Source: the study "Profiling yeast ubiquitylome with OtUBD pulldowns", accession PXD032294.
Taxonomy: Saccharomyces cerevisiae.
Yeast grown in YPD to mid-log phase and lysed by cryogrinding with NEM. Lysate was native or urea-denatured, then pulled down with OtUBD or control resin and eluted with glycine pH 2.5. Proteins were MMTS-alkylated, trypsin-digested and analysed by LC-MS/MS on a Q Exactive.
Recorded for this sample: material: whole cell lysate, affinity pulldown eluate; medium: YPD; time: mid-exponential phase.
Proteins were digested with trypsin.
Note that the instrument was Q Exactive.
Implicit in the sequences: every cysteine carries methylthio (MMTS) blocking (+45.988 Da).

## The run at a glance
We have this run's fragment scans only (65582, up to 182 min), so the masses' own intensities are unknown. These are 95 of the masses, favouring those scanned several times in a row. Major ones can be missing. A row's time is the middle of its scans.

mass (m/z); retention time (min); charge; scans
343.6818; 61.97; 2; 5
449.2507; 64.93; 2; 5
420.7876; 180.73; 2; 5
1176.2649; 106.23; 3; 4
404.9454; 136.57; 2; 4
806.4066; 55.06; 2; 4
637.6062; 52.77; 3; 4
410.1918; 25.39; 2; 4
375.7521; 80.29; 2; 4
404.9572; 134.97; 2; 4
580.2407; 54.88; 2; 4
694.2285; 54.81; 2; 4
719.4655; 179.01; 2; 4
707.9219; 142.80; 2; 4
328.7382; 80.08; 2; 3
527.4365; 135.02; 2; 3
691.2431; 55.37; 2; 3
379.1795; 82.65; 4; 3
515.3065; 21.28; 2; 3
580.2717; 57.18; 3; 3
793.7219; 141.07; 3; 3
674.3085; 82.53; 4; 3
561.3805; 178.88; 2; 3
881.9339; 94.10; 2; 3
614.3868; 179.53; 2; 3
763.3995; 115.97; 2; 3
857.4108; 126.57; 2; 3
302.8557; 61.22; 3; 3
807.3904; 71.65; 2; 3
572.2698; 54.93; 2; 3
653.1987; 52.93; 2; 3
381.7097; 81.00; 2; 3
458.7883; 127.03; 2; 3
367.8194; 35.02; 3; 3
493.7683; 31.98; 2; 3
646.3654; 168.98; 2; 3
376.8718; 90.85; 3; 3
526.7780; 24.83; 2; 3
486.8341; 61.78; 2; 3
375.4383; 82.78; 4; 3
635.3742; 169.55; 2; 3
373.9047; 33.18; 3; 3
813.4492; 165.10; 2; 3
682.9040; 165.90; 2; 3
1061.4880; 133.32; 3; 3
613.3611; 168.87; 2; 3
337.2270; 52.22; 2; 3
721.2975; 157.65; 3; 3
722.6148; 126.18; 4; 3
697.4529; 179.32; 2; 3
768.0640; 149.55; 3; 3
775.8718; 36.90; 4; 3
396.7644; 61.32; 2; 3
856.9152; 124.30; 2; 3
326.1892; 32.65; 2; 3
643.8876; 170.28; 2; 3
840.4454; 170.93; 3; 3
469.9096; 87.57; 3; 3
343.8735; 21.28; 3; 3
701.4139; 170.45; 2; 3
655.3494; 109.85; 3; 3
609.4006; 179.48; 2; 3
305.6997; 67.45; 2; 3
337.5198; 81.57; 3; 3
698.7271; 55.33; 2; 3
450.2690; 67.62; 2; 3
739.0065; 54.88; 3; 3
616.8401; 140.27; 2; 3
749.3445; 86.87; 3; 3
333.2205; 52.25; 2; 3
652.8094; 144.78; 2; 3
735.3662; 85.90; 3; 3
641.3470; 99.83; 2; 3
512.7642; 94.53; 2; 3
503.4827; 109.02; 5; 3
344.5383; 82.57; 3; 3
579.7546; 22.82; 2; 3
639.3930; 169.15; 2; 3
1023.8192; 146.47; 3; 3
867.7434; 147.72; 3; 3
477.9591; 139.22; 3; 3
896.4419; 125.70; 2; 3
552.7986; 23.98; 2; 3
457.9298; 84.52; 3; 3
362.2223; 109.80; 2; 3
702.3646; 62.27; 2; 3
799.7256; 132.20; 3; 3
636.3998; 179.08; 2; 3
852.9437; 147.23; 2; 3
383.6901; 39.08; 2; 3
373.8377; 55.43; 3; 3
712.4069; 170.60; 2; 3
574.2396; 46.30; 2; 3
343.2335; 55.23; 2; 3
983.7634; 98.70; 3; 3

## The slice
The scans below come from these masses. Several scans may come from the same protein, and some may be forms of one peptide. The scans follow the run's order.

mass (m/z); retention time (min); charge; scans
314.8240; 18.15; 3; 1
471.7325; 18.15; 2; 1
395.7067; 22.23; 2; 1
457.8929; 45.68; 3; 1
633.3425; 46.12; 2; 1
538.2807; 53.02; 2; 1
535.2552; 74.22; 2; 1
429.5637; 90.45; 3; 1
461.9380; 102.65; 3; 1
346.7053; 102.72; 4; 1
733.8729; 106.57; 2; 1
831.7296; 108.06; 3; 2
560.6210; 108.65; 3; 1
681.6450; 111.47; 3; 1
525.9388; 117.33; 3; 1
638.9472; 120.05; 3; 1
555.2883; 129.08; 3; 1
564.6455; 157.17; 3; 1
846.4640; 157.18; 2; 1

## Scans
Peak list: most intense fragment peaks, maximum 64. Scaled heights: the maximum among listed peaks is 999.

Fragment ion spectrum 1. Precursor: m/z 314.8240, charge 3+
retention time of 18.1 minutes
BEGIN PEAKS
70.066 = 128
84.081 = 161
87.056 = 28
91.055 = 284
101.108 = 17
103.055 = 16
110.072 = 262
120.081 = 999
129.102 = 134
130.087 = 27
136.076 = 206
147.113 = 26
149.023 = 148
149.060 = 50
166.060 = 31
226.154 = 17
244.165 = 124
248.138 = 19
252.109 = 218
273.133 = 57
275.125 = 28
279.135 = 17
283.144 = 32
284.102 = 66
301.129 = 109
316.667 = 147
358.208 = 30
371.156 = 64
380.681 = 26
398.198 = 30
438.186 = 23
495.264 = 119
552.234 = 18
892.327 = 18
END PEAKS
Peak identities:
147.113: y(1)
244.165: y(2)
358.208: y(3)
495.264: y(4)
248.138: y(4)²⁺
316.667: y(5)²⁺
398.198: y(6)²⁺
129.102: y(1)-H2O
130.087: y(1)-NH3
226.154: y(2)-H2O
283.144: a(2)
252.109: internal HN
273.133: internal YH-CO
275.125: internal HH
301.129: internal YH
438.186: internal YHH
552.234: internal YHHN
70.066: immonium P
84.081: immonium K-NH3
87.056: immonium N
101.108: immonium K
110.072: immonium H
120.081: immonium F
136.076: immonium Y
Match: FYHHNPK
Chance of being right: 0.99
Protein: 2-hydroxy-palmitic acid dioxygenase MPO1 (MPO1, P25338)

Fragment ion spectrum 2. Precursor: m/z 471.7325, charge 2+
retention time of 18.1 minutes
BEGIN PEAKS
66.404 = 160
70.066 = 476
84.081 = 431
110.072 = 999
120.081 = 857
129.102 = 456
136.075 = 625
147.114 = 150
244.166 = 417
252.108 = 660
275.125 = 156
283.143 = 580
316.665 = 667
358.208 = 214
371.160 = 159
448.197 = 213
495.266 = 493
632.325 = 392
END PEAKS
The same neutral mass as scan 1, at another charge and at about the same time. Recurring here: that scan's y(1), y(2), y(3), y(4) and y(5)²⁺.
Peak identities:
147.114: y(1)
244.166: y(2)
358.208: y(3)
495.266: y(4)
632.325: y(5)
316.665: y(5)²⁺
448.197: b(3)
129.102: y(1)-H2O
283.143: a(2)
252.108: internal HN
275.125: internal HH
70.066: immonium P
84.081: immonium K-NH3
110.072: immonium H
120.081: immonium F
136.075: immonium Y
Match: FYHHNPK
Chance of being right: 0.99
Protein: 2-hydroxy-palmitic acid dioxygenase MPO1 (MPO1, P25338)

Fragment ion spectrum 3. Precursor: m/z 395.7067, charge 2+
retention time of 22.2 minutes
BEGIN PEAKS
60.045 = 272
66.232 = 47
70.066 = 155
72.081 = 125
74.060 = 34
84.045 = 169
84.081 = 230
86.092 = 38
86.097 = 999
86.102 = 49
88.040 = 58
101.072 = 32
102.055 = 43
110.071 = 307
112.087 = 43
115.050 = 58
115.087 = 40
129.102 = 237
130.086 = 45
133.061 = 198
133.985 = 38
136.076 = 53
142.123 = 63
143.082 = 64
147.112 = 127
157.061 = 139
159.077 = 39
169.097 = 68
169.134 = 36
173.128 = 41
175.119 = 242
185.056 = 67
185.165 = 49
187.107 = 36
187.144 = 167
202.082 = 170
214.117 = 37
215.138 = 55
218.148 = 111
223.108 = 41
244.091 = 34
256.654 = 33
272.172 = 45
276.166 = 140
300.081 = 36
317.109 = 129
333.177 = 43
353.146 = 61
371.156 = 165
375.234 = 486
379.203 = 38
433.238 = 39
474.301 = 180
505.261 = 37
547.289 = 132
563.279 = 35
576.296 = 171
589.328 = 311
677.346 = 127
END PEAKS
Peak identities:
175.119: y(1)
276.166: y(2)
375.234: y(3)
474.301: y(4)
589.328: y(5)
202.082: b(2)
317.109: b(3)
185.056: b(2)-NH3
300.081: b(3)-NH3
60.045: a(1)
72.081: immonium V
74.060: immonium T
88.040: immonium D
112.087: immonium R-NH3
Match: SNDVVTR
Chance of being right: 0.99
Protein: tRNA (guanosine(18)-2'-O)-methyltransferase (TRM3, Q07527)

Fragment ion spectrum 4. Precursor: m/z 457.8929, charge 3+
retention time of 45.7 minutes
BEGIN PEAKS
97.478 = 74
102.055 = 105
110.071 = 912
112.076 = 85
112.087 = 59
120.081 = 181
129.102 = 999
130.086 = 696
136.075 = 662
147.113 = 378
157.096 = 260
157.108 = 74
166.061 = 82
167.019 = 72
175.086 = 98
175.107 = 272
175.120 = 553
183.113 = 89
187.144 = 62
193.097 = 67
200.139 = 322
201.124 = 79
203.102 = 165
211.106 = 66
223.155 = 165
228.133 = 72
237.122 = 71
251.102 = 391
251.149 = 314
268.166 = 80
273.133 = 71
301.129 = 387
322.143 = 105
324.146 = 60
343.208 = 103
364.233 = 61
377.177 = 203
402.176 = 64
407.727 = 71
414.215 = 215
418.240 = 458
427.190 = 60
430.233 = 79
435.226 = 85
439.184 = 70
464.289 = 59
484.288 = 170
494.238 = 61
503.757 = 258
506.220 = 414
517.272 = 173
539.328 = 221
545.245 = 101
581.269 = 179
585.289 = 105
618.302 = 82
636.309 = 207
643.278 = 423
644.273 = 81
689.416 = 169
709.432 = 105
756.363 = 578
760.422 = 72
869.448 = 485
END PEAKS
Peak identities:
175.120: y(1)
377.177: y(3)
506.220: y(4)
643.278: y(5)
322.143: y(5)²⁺
756.363: y(6)
869.448: y(7)
435.226: y(7)²⁺
503.757: y(8)²⁺
585.289: y(9)²⁺
203.102: b(2)
157.108: y(1)-H2O
175.107: a(2)
364.233: internal HLL
402.176: internal TYH
414.215: internal YHL
102.055: immonium E
110.071: immonium H
112.087: immonium R-NH3
136.075: immonium Y
Match: TTYHLLHESDR
Chance of being right: 0.99
Protein: Polynucleotide 5'-hydroxyl-kinase GRC3 (GRC3, Q07845)

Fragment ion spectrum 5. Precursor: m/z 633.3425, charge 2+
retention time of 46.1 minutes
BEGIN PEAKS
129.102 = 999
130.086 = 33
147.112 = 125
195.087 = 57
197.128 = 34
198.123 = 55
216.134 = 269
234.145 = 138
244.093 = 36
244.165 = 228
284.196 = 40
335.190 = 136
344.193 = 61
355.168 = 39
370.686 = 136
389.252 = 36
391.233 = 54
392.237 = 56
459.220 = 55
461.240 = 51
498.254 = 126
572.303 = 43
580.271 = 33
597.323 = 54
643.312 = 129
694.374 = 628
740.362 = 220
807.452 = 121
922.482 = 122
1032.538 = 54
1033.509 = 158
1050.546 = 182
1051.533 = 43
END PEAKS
Peak identities:
147.112: y(1)
234.145: y(2)
335.190: y(3)
498.254: y(4)
597.323: y(5)
694.374: y(6)
807.452: y(7)
922.482: y(8)
1050.546: y(9)
216.134: b(2)
344.193: b(3)
459.220: b(4)
572.303: b(5)
1032.538: b(9)
129.102: y(1)-H2O
130.086: y(1)-NH3
1033.509: y(9)-NH3
198.123: b(2)-H2O
197.128: internal PV
244.093: internal QD
461.240: internal PVYT
Match: SKQDIPVYTSK
Chance of being right: 0.99
Protein: tRNA (guanosine(18)-2'-O)-methyltransferase (TRM3, Q07527)

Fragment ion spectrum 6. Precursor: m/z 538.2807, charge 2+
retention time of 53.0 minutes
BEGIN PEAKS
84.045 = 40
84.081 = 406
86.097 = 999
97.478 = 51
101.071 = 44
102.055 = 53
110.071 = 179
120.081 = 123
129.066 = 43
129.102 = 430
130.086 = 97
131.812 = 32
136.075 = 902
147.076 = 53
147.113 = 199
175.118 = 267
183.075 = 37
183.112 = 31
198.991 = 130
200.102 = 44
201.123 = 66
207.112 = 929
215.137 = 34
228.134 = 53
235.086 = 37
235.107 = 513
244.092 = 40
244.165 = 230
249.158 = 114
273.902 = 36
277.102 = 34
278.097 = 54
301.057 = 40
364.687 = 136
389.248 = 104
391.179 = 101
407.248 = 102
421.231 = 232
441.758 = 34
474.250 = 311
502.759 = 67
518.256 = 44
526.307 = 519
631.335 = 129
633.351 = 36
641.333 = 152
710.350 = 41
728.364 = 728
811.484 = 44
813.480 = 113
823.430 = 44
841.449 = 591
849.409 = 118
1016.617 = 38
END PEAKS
Peak identities:
175.118: y(1)
389.248: y(3)
526.307: y(4)
641.333: y(5)
728.364: y(6)
364.687: y(6)²⁺
841.449: y(7)
421.231: y(7)²⁺
502.759: y(8)²⁺
235.107: b(2)
710.350: y(6)-H2O
207.112: a(2)
183.112: internal LS-H2O
201.123: internal LS
215.137: internal TL
86.097: immonium L/I
110.071: immonium H
136.075: immonium Y
Match: AYLSDHTLR
Chance of being right: 0.99
Protein: tRNA (guanosine(18)-2'-O)-methyltransferase (TRM3, Q07527)

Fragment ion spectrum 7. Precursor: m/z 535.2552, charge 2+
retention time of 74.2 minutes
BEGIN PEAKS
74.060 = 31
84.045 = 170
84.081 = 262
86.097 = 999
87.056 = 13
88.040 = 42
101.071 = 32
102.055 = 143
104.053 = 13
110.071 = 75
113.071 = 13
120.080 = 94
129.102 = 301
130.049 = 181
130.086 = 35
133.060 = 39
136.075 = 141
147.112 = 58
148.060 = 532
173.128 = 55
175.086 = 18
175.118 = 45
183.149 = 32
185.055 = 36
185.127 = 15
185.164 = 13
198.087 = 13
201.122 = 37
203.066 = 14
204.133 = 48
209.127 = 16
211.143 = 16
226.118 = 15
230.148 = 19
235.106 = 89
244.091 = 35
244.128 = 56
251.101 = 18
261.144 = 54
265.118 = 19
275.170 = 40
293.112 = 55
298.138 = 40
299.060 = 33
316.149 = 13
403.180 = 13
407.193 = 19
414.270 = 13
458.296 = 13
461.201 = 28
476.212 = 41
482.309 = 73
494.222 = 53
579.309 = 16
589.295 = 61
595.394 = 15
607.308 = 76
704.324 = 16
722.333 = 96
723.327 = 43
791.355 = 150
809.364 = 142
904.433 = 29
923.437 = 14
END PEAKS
Peak identities:
148.060: y(1)
261.144: y(2)
244.128: b(2)
407.193: b(3)
494.222: b(4)
607.308: b(5)
722.333: b(6)
809.364: b(7)
130.049: y(1)-H2O
226.118: b(2)-H2O
476.212: b(4)-H2O
589.295: b(5)-H2O
704.324: b(6)-H2O
791.355: b(7)-H2O
904.433: b(8)-H2O
579.309: a(5)
173.128: internal SI-CO
185.055: internal DS-H2O
201.122: internal SI
203.066: internal DS
251.101: internal YS
298.138: internal SID-H2O
316.149: internal SID
403.180: internal SIDS
84.045: immonium E-H2O
84.081: immonium K-NH3
86.097: immonium L/I
88.040: immonium D
102.055: immonium E
136.075: immonium Y
Match: KDYSIDSIE
Chance of being right: 0.99
Protein: Polyamine transporter 3 (TPO3, Q06451)

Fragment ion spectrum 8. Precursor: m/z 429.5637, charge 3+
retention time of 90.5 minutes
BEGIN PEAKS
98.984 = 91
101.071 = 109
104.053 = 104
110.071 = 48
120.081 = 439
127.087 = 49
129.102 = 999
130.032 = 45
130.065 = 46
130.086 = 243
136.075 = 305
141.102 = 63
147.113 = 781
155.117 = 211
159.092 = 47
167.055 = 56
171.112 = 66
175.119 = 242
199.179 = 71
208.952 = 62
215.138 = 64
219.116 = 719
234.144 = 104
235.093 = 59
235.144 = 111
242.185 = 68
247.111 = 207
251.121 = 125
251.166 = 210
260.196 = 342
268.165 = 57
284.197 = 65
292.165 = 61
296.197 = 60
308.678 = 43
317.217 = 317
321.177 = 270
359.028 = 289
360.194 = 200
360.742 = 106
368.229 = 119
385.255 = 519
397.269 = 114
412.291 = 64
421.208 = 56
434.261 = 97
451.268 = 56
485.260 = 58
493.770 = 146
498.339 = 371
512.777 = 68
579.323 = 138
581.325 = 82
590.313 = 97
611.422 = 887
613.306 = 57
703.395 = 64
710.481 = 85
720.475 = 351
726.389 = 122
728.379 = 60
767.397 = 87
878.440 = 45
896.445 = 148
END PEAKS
Peak identities:
147.113: y(1)
234.144: y(2)
321.177: y(3)
434.261: y(4)
581.325: y(5)
767.397: y(6)
896.445: y(7)
512.777: y(8)²⁺
129.102: y(1)-H2O
130.086: y(1)-NH3
878.440: y(7)-H2O
235.144: a(2)
421.208: internal YKE
120.081: immonium F
136.075: immonium Y
159.092: immonium W
Match: VYKEWFISSK
Chance of being right: 0.99
Protein: tRNA (guanosine(18)-2'-O)-methyltransferase (TRM3, Q07527)
Likely also present: M(+15.99)VLIPIR, charge 2, m/z 429.27; its peaks: y(1) 175.119, b(2) 247.111, b(3) 360.194, y(3) 385.255, y(4) 498.339, y(5) 611.422

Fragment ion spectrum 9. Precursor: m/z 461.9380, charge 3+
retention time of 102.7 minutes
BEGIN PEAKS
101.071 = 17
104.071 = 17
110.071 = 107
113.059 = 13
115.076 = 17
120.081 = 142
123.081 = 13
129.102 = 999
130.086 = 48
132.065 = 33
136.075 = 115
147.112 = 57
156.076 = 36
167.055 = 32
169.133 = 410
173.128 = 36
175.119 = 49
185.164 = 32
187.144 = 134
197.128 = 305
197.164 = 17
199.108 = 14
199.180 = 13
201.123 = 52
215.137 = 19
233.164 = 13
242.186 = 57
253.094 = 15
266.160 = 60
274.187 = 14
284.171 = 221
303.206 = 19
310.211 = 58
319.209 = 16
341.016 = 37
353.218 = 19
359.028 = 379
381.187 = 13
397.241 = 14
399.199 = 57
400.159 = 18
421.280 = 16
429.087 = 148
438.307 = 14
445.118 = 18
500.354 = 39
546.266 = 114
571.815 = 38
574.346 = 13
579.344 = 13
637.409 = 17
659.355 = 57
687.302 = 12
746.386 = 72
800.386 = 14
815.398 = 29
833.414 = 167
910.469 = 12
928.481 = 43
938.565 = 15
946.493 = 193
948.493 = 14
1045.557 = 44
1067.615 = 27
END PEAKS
Peak identities:
147.112: y(1)
284.171: y(2)
399.199: y(3)
546.266: y(4)
659.355: y(5)
746.386: y(6)
833.414: y(7)
946.493: y(8)
1045.557: y(9)
571.815: y(10)²⁺
242.186: b(2)
438.307: b(4)
129.102: y(1)-H2O
130.086: y(1)-NH3
266.160: y(2)-H2O
381.187: y(3)-H2O
815.398: y(7)-H2O
928.481: y(8)-H2O
421.280: b(4)-NH3
310.211: internal PVI
397.241: internal PVIS
400.159: internal FDH
110.071: immonium H
120.081: immonium F
Match: LKPVISSLFDHK
Chance of being right: 0.99
Protein: tRNA (guanosine(18)-2'-O)-methyltransferase (TRM3, Q07527)

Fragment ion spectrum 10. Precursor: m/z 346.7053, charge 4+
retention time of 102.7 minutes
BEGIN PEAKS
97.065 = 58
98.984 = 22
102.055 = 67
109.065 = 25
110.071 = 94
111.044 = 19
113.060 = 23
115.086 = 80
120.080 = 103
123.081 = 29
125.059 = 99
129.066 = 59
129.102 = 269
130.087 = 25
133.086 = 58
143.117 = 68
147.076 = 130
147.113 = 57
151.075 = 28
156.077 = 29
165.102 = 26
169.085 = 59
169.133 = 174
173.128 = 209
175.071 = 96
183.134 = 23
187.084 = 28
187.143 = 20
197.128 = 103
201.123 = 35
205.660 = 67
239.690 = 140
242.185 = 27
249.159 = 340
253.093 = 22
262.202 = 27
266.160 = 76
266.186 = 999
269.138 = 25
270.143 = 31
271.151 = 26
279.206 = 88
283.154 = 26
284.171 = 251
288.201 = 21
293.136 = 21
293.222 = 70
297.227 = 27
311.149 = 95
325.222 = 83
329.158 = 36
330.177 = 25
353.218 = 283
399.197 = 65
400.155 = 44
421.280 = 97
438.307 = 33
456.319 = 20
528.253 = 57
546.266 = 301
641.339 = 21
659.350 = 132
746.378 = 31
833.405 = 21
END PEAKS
The same neutral mass as scan 9, at another charge and at about the same time. The peaks in common include that scan's b(4), y(1), y(2), y(3), y(4), y(5), y(6) and y(7).
Peak identities:
147.113: y(1)
284.171: y(2)
399.197: y(3)
546.266: y(4)
659.350: y(5)
330.177: y(5)²⁺
746.378: y(6)
833.405: y(7)
242.185: b(2)
438.307: b(4)
129.102: y(1)-H2O
130.087: y(1)-NH3
266.160: y(2)-H2O
528.253: y(4)-H2O
641.339: y(5)-H2O
421.280: b(4)-NH3
325.222: internal KPV
110.071: immonium H
120.080: immonium F
Match: LKPVISSLFDHK
Chance of being right: 0.99
Protein: tRNA (guanosine(18)-2'-O)-methyltransferase (TRM3, Q07527)

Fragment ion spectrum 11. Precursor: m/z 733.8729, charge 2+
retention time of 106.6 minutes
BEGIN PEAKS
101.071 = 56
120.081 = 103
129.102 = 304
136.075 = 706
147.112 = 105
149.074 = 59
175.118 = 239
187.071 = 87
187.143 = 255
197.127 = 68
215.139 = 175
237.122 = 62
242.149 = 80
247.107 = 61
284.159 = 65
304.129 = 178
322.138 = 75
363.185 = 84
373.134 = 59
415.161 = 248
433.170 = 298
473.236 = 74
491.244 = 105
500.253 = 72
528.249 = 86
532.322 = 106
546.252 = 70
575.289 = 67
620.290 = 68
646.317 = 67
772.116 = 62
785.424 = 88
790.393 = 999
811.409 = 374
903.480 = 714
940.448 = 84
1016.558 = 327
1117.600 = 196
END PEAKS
Peak identities:
147.112: y(1)
363.185: y(3)
491.244: y(4)
620.290: y(5)
790.393: y(7)
903.480: y(8)
1016.558: y(9)
1117.600: y(10)
187.071: b(2)
129.102: y(1)-H2O
473.236: y(4)-H2O
433.170: b(4)-H2O
546.252: b(5)-H2O
322.138: a(3)
187.143: internal TL-CO
197.127: internal TL-H2O
215.139: internal TL
101.071: immonium Q
136.075: immonium Y
Match: EGYTLIGLEQTDK
Chance of being right: 0.99
Protein: tRNA (guanosine(18)-2'-O)-methyltransferase (TRM3, Q07527)

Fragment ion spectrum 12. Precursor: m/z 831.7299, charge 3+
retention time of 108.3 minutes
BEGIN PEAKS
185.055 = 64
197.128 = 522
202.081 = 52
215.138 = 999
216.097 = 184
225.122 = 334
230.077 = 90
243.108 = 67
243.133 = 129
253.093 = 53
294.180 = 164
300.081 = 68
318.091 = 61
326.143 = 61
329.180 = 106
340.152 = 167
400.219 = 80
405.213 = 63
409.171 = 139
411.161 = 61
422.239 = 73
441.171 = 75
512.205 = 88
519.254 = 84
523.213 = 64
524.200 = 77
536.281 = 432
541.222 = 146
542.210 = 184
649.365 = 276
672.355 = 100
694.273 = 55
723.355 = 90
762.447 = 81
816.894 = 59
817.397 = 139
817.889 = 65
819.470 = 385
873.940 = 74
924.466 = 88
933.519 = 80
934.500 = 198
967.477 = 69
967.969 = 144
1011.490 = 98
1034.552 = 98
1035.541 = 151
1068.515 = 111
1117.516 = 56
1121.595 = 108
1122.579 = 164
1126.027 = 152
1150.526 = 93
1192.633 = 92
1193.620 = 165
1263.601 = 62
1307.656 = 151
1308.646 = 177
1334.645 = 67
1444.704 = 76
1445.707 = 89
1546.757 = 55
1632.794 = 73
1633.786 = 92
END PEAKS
Peak identities: none
Match: none found

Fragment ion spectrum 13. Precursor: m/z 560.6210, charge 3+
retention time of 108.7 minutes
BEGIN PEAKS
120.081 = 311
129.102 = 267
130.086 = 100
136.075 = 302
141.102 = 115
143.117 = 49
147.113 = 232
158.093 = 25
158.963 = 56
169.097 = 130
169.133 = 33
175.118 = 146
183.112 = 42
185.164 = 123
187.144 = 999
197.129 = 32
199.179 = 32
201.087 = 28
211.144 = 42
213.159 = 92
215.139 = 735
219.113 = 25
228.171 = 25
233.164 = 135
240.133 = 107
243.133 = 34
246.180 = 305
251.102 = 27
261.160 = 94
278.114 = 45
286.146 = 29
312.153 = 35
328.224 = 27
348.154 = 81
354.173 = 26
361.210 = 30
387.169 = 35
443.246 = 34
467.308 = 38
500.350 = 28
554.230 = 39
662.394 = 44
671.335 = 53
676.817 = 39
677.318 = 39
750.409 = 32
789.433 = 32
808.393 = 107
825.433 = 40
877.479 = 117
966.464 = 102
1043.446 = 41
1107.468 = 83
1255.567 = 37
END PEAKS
Peak identities:
147.113: y(1)
246.180: y(2)
361.210: y(3)
671.335: y(5)
808.393: y(6)
966.464: y(8)
1255.567: y(11)
676.817: y(12)²⁺
215.139: b(2)
328.224: b(3)
129.102: y(1)-H2O
130.086: y(1)-NH3
228.171: y(2)-H2O
197.129: b(2)-H2O
187.144: a(2)
141.102: internal PA-CO
169.097: internal PA
211.144: internal LP
240.133: internal PAA
387.169: internal PAAM(+15.99)
120.081: immonium F
136.075: immonium Y
677.318: y(12)²⁺ isotope
Match: TLLPAAM(+15.99)SAHYFDVK
Chance of being right: 0.99
Protein: tRNA (guanosine(18)-2'-O)-methyltransferase (TRM3, Q07527)

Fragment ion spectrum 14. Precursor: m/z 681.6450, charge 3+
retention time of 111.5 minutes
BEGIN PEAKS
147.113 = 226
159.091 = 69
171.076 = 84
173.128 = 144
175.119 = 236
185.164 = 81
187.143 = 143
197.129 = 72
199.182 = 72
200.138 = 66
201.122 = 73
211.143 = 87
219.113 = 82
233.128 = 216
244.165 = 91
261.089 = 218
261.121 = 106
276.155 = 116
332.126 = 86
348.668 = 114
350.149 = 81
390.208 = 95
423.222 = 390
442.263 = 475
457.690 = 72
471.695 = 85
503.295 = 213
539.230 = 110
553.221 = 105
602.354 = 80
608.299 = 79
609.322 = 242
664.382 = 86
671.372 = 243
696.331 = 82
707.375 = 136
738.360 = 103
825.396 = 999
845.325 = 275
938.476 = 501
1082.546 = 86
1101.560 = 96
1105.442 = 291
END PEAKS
Peak identities:
147.113: y(1)
276.155: y(2)
423.222: y(3)
609.322: y(5)
738.360: y(6)
825.396: y(7)
938.476: y(8)
696.331: b(6)
348.668: b(6)²⁺
845.325: b(7)
471.695: b(8)²⁺
1105.442: b(9)
553.221: b(9)²⁺
211.143: b(2)-NH3
173.128: internal VT-CO
201.122: internal VT
233.128: internal PY-CO
261.121: internal PY
Match: KVTDHDCPYISESVFEK
Chance of being right: 0.99
Protein: tRNA (guanosine(18)-2'-O)-methyltransferase (TRM3, Q07527)

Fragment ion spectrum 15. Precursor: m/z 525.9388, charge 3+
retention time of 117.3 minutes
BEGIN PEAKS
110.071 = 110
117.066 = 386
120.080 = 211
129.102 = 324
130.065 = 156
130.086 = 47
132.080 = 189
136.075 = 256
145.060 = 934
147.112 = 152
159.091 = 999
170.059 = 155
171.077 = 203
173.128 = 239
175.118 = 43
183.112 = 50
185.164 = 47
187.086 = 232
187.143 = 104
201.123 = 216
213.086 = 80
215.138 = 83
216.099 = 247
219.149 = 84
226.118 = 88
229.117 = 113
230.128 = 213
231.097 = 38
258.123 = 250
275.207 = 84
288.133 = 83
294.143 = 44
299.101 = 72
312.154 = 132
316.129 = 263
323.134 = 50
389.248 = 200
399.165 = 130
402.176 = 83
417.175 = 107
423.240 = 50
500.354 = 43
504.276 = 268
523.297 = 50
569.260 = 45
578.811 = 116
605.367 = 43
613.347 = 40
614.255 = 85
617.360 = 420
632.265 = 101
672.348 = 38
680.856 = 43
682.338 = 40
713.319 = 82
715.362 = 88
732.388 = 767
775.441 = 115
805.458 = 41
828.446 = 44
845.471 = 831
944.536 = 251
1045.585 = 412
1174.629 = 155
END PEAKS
Peak identities:
147.112: y(1)
275.207: y(2)
389.248: y(3)
504.276: y(4)
617.360: y(5)
732.388: y(6)
845.471: y(7)
423.240: y(7)²⁺
944.536: y(8)
1045.585: y(9)
523.297: y(9)²⁺
1174.629: y(10)
680.856: y(11)²⁺
145.060: b(2)
216.099: b(3)
402.176: b(4)
632.265: b(6)
129.102: y(1)-H2O
130.086: y(1)-NH3
828.446: y(7)-NH3
578.811: y(10)-H2O²⁺
672.348: y(11)-NH3²⁺
614.255: b(6)-H2O
713.319: b(7)-H2O
117.066: a(2)
173.128: internal TV-CO
183.112: internal TV-H2O
201.123: internal TV
213.086: internal ET-H2O
229.117: internal LD
230.128: internal AW-CO
231.097: internal ET
258.123: internal AW
288.133: internal WE-CO
316.129: internal WE
399.165: internal WET-H2O
417.175: internal WET
159.091: immonium W
Match: SGAWETVLDLDNKK
Chance of being right: 0.99
Protein: tRNA (guanosine(18)-2'-O)-methyltransferase (TRM3, Q07527)

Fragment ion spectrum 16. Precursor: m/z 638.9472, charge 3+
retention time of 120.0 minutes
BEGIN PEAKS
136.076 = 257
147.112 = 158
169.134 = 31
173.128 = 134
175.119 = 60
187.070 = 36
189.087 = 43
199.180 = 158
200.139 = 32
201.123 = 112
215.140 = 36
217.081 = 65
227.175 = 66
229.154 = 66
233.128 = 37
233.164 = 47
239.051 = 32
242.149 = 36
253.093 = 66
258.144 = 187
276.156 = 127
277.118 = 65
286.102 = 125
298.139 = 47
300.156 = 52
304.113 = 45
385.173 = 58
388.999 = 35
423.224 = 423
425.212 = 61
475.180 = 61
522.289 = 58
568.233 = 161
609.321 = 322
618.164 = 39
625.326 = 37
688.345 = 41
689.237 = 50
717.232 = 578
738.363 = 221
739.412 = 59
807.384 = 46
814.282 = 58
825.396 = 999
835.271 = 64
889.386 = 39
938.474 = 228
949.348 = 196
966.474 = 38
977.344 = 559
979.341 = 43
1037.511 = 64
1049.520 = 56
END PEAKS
Compared with scan 14, this peptide measures about 128.09 Da lighter. The peaks in common include that scan's y(1), y(2), y(3), y(5), y(6), y(7) and y(8). Shifted by that mass: that scan's b(6) to 568.233 (b(5) here), b(7) to 717.232 (b(6) here), b(9) to 977.344 (b(8) here).
Peak identities:
147.112: y(1)
276.156: y(2)
423.224: y(3)
522.289: y(4)
609.321: y(5)
738.363: y(6)
825.396: y(7)
938.474: y(8)
201.123: b(2)
568.233: b(5)
717.232: b(6)
814.282: b(7)
977.344: b(8)
258.144: y(2)-H2O
807.384: y(7)-H2O
298.139: b(3)-H2O
173.128: a(2)
689.237: a(6)
949.348: a(8)
189.087: internal TD-CO
217.081: internal TD
253.093: internal DH
277.118: internal FE
286.102: internal SES-H2O
304.113: internal SES
136.076: immonium Y
Match: VTDHDCPYISESVFEK
Chance of being right: 0.99
Protein: tRNA (guanosine(18)-2'-O)-methyltransferase (TRM3, Q07527)

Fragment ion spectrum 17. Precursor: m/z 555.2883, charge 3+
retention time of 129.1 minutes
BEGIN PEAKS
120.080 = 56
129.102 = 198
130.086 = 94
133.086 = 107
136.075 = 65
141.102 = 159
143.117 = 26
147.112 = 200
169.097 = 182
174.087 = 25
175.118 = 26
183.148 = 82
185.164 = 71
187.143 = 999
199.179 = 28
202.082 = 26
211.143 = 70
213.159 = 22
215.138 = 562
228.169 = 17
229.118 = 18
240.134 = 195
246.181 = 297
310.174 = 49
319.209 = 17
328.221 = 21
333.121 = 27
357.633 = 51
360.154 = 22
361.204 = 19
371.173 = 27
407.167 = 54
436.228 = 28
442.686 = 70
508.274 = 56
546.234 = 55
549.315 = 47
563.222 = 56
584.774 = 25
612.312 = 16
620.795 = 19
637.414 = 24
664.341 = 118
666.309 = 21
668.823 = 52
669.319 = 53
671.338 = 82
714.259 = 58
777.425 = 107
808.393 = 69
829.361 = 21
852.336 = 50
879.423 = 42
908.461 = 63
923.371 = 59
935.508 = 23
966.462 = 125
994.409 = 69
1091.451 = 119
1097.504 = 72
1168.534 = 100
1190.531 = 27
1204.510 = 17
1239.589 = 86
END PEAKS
Compared with scan 13, the neutral mass is about 16.00 Da lighter. Shared peaks include scan 13's b(2), b(3), y(1), y(2), y(3), y(5), y(6) and y(8). Shifted by that mass, divided by the ion's charge: that scan's y(11) to 1239.589, y(12)²⁺ to 668.823.
Peak identities:
147.112: y(1)
246.181: y(2)
361.204: y(3)
508.274: y(4)
671.338: y(5)
808.393: y(6)
879.423: y(7)
966.462: y(8)
1097.504: y(9)
1168.534: y(10)
584.774: y(10)²⁺
1239.589: y(11)
668.823: y(12)²⁺
215.138: b(2)
328.221: b(3)
129.102: y(1)-H2O
130.086: y(1)-NH3
228.169: y(2)-H2O
187.143: a(2)
141.102: internal PA-CO
169.097: internal PA
183.148: internal LP-CO
211.143: internal LP
240.134: internal PAA
371.173: internal PAAM
563.222: internal HYFD
120.080: immonium F
136.075: immonium Y
669.319: y(12)²⁺ isotope
Match: TLLPAAMSAHYFDVK
Chance of being right: 0.99
Protein: tRNA (guanosine(18)-2'-O)-methyltransferase (TRM3, Q07527)

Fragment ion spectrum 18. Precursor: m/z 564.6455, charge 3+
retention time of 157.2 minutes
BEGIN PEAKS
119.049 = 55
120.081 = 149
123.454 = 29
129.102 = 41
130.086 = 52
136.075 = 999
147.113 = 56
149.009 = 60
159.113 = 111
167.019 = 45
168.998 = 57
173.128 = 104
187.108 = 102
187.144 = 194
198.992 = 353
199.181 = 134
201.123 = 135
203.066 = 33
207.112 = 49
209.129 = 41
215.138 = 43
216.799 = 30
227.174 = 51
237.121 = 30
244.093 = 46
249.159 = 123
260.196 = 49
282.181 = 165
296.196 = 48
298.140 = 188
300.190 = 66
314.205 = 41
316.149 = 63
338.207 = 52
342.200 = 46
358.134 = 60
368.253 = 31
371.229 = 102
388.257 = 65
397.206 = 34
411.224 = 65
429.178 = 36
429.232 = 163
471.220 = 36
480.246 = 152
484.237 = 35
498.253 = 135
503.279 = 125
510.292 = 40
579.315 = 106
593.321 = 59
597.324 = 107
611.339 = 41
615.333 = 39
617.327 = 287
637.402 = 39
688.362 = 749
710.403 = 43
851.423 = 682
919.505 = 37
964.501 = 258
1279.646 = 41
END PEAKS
Peak identities:
147.113: y(1)
260.196: y(2)
388.257: y(3)
503.279: y(4)
617.327: y(5)
688.362: y(6)
851.423: y(7)
964.501: y(8)
1279.646: y(11)
187.108: b(2)
300.190: b(3)
615.333: b(6)
129.102: y(1)-H2O
130.086: y(1)-NH3
371.229: y(3)-NH3
282.181: b(3)-H2O
510.292: b(5)-H2O
597.324: b(6)-H2O
710.403: b(7)-H2O
159.113: a(2)
173.128: internal SI-CO
199.181: internal II-CO
201.123: internal SI
203.066: internal DS
227.174: internal II
244.093: internal DQ
296.196: internal SII-H2O
298.140: internal IDS-H2O
314.205: internal SII
316.149: internal IDS
342.200: internal IID
358.134: internal NDQ
429.232: internal SIID
471.220: internal NDQL
136.075: immonium Y
Match: VSIIDSILYANDQLK
Chance of being right: 0.99
Protein: tRNA (guanosine(18)-2'-O)-methyltransferase (TRM3, Q07527)

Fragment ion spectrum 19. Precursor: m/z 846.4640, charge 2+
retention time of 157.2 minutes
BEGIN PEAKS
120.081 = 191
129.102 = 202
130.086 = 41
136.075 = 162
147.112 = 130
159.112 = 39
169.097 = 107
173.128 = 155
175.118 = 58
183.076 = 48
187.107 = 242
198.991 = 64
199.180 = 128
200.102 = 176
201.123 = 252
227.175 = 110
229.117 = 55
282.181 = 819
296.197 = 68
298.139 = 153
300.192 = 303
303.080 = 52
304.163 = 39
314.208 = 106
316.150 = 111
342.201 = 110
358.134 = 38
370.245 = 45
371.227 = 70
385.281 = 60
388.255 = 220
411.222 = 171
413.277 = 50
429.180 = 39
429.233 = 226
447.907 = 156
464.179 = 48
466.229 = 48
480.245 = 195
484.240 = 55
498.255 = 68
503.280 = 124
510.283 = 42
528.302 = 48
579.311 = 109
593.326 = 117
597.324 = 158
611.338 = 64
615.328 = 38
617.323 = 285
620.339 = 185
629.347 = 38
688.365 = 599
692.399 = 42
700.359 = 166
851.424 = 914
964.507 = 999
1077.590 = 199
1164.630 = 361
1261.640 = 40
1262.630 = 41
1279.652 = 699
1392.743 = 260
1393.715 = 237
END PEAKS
The same neutral mass as scan 18, in a different charge state and at about the same time. The peaks in common include scan 18's y(1), y(3), y(4), y(5), y(6), y(7), y(8) and y(11).
Peak identities:
147.112: y(1)
388.255: y(3)
503.280: y(4)
617.323: y(5)
688.365: y(6)
851.424: y(7)
964.507: y(8)
1077.590: y(9)
1164.630: y(10)
1279.652: y(11)
1392.743: y(12)
187.107: b(2)
300.192: b(3)
413.277: b(4)
528.302: b(5)
615.328: b(6)
129.102: y(1)-H2O
130.086: y(1)-NH3
370.245: y(3)-H2O
371.227: y(3)-NH3
1261.640: y(11)-H2O
1262.630: y(11)-NH3
169.097: b(2)-H2O
282.181: b(3)-H2O
597.324: b(6)-H2O
159.112: a(2)
385.281: a(4)
173.128: internal SI-CO
199.180: internal II-CO
201.123: internal SI
227.175: internal II
229.117: internal ID
296.197: internal SII-H2O
298.139: internal IDS-H2O
314.208: internal SII
316.150: internal IDS
342.201: internal IID
358.134: internal NDQ
429.233: internal SIID
464.179: internal YAND
136.075: immonium Y
Match: VSIIDSILYANDQLK
Chance of being right: 0.99
Protein: tRNA (guanosine(18)-2'-O)-methyltransferase (TRM3, Q07527)

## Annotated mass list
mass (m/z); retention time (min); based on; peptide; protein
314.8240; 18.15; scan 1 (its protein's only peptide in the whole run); FYHHNPK; MPO1 (rests on one peptide)
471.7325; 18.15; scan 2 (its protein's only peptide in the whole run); FYHHNPK; MPO1 (rests on one peptide)
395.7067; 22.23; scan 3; SNDVVTR; TRM3
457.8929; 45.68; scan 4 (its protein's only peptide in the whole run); TTYHLLHESDR; GRC3 (rests on one peptide)
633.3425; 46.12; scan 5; SKQDIPVYTSK; TRM3
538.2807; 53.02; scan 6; AYLSDHTLR; TRM3
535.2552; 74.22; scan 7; KDYSIDSIE; TPO3
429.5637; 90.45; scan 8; VYKEWFISSK; TRM3
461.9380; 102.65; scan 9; LKPVISSLFDHK; TRM3
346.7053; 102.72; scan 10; LKPVISSLFDHK; TRM3
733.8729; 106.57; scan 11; EGYTLIGLEQTDK; TRM3
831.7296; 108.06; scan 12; unknown; -
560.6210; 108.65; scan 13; TLLPAAM(+15.99)SAHYFDVK; TRM3
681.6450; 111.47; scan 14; KVTDHDCPYISESVFEK; TRM3
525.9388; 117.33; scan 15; SGAWETVLDLDNKK; TRM3
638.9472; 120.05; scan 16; VTDHDCPYISESVFEK; TRM3
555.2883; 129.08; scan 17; TLLPAAMSAHYFDVK; TRM3
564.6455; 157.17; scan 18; VSIIDSILYANDQLK; TRM3
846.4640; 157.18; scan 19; VSIIDSILYANDQLK; TRM3

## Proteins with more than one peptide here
- Scans 3, 5, 6, 8, 9, 10, 11, 13, 14, 15, 16, 17, 18 and 19: 11 peptides of tRNA (guanosine(18)-2'-O)-methyltransferase (TRM3, Q07527). These scans cover residues 410-424, 613-623, 929-940, 965-979, 1048-1057, 1149-1157, 1202-1218, 1263-1283 and 1358-1370 of its 1436 residues.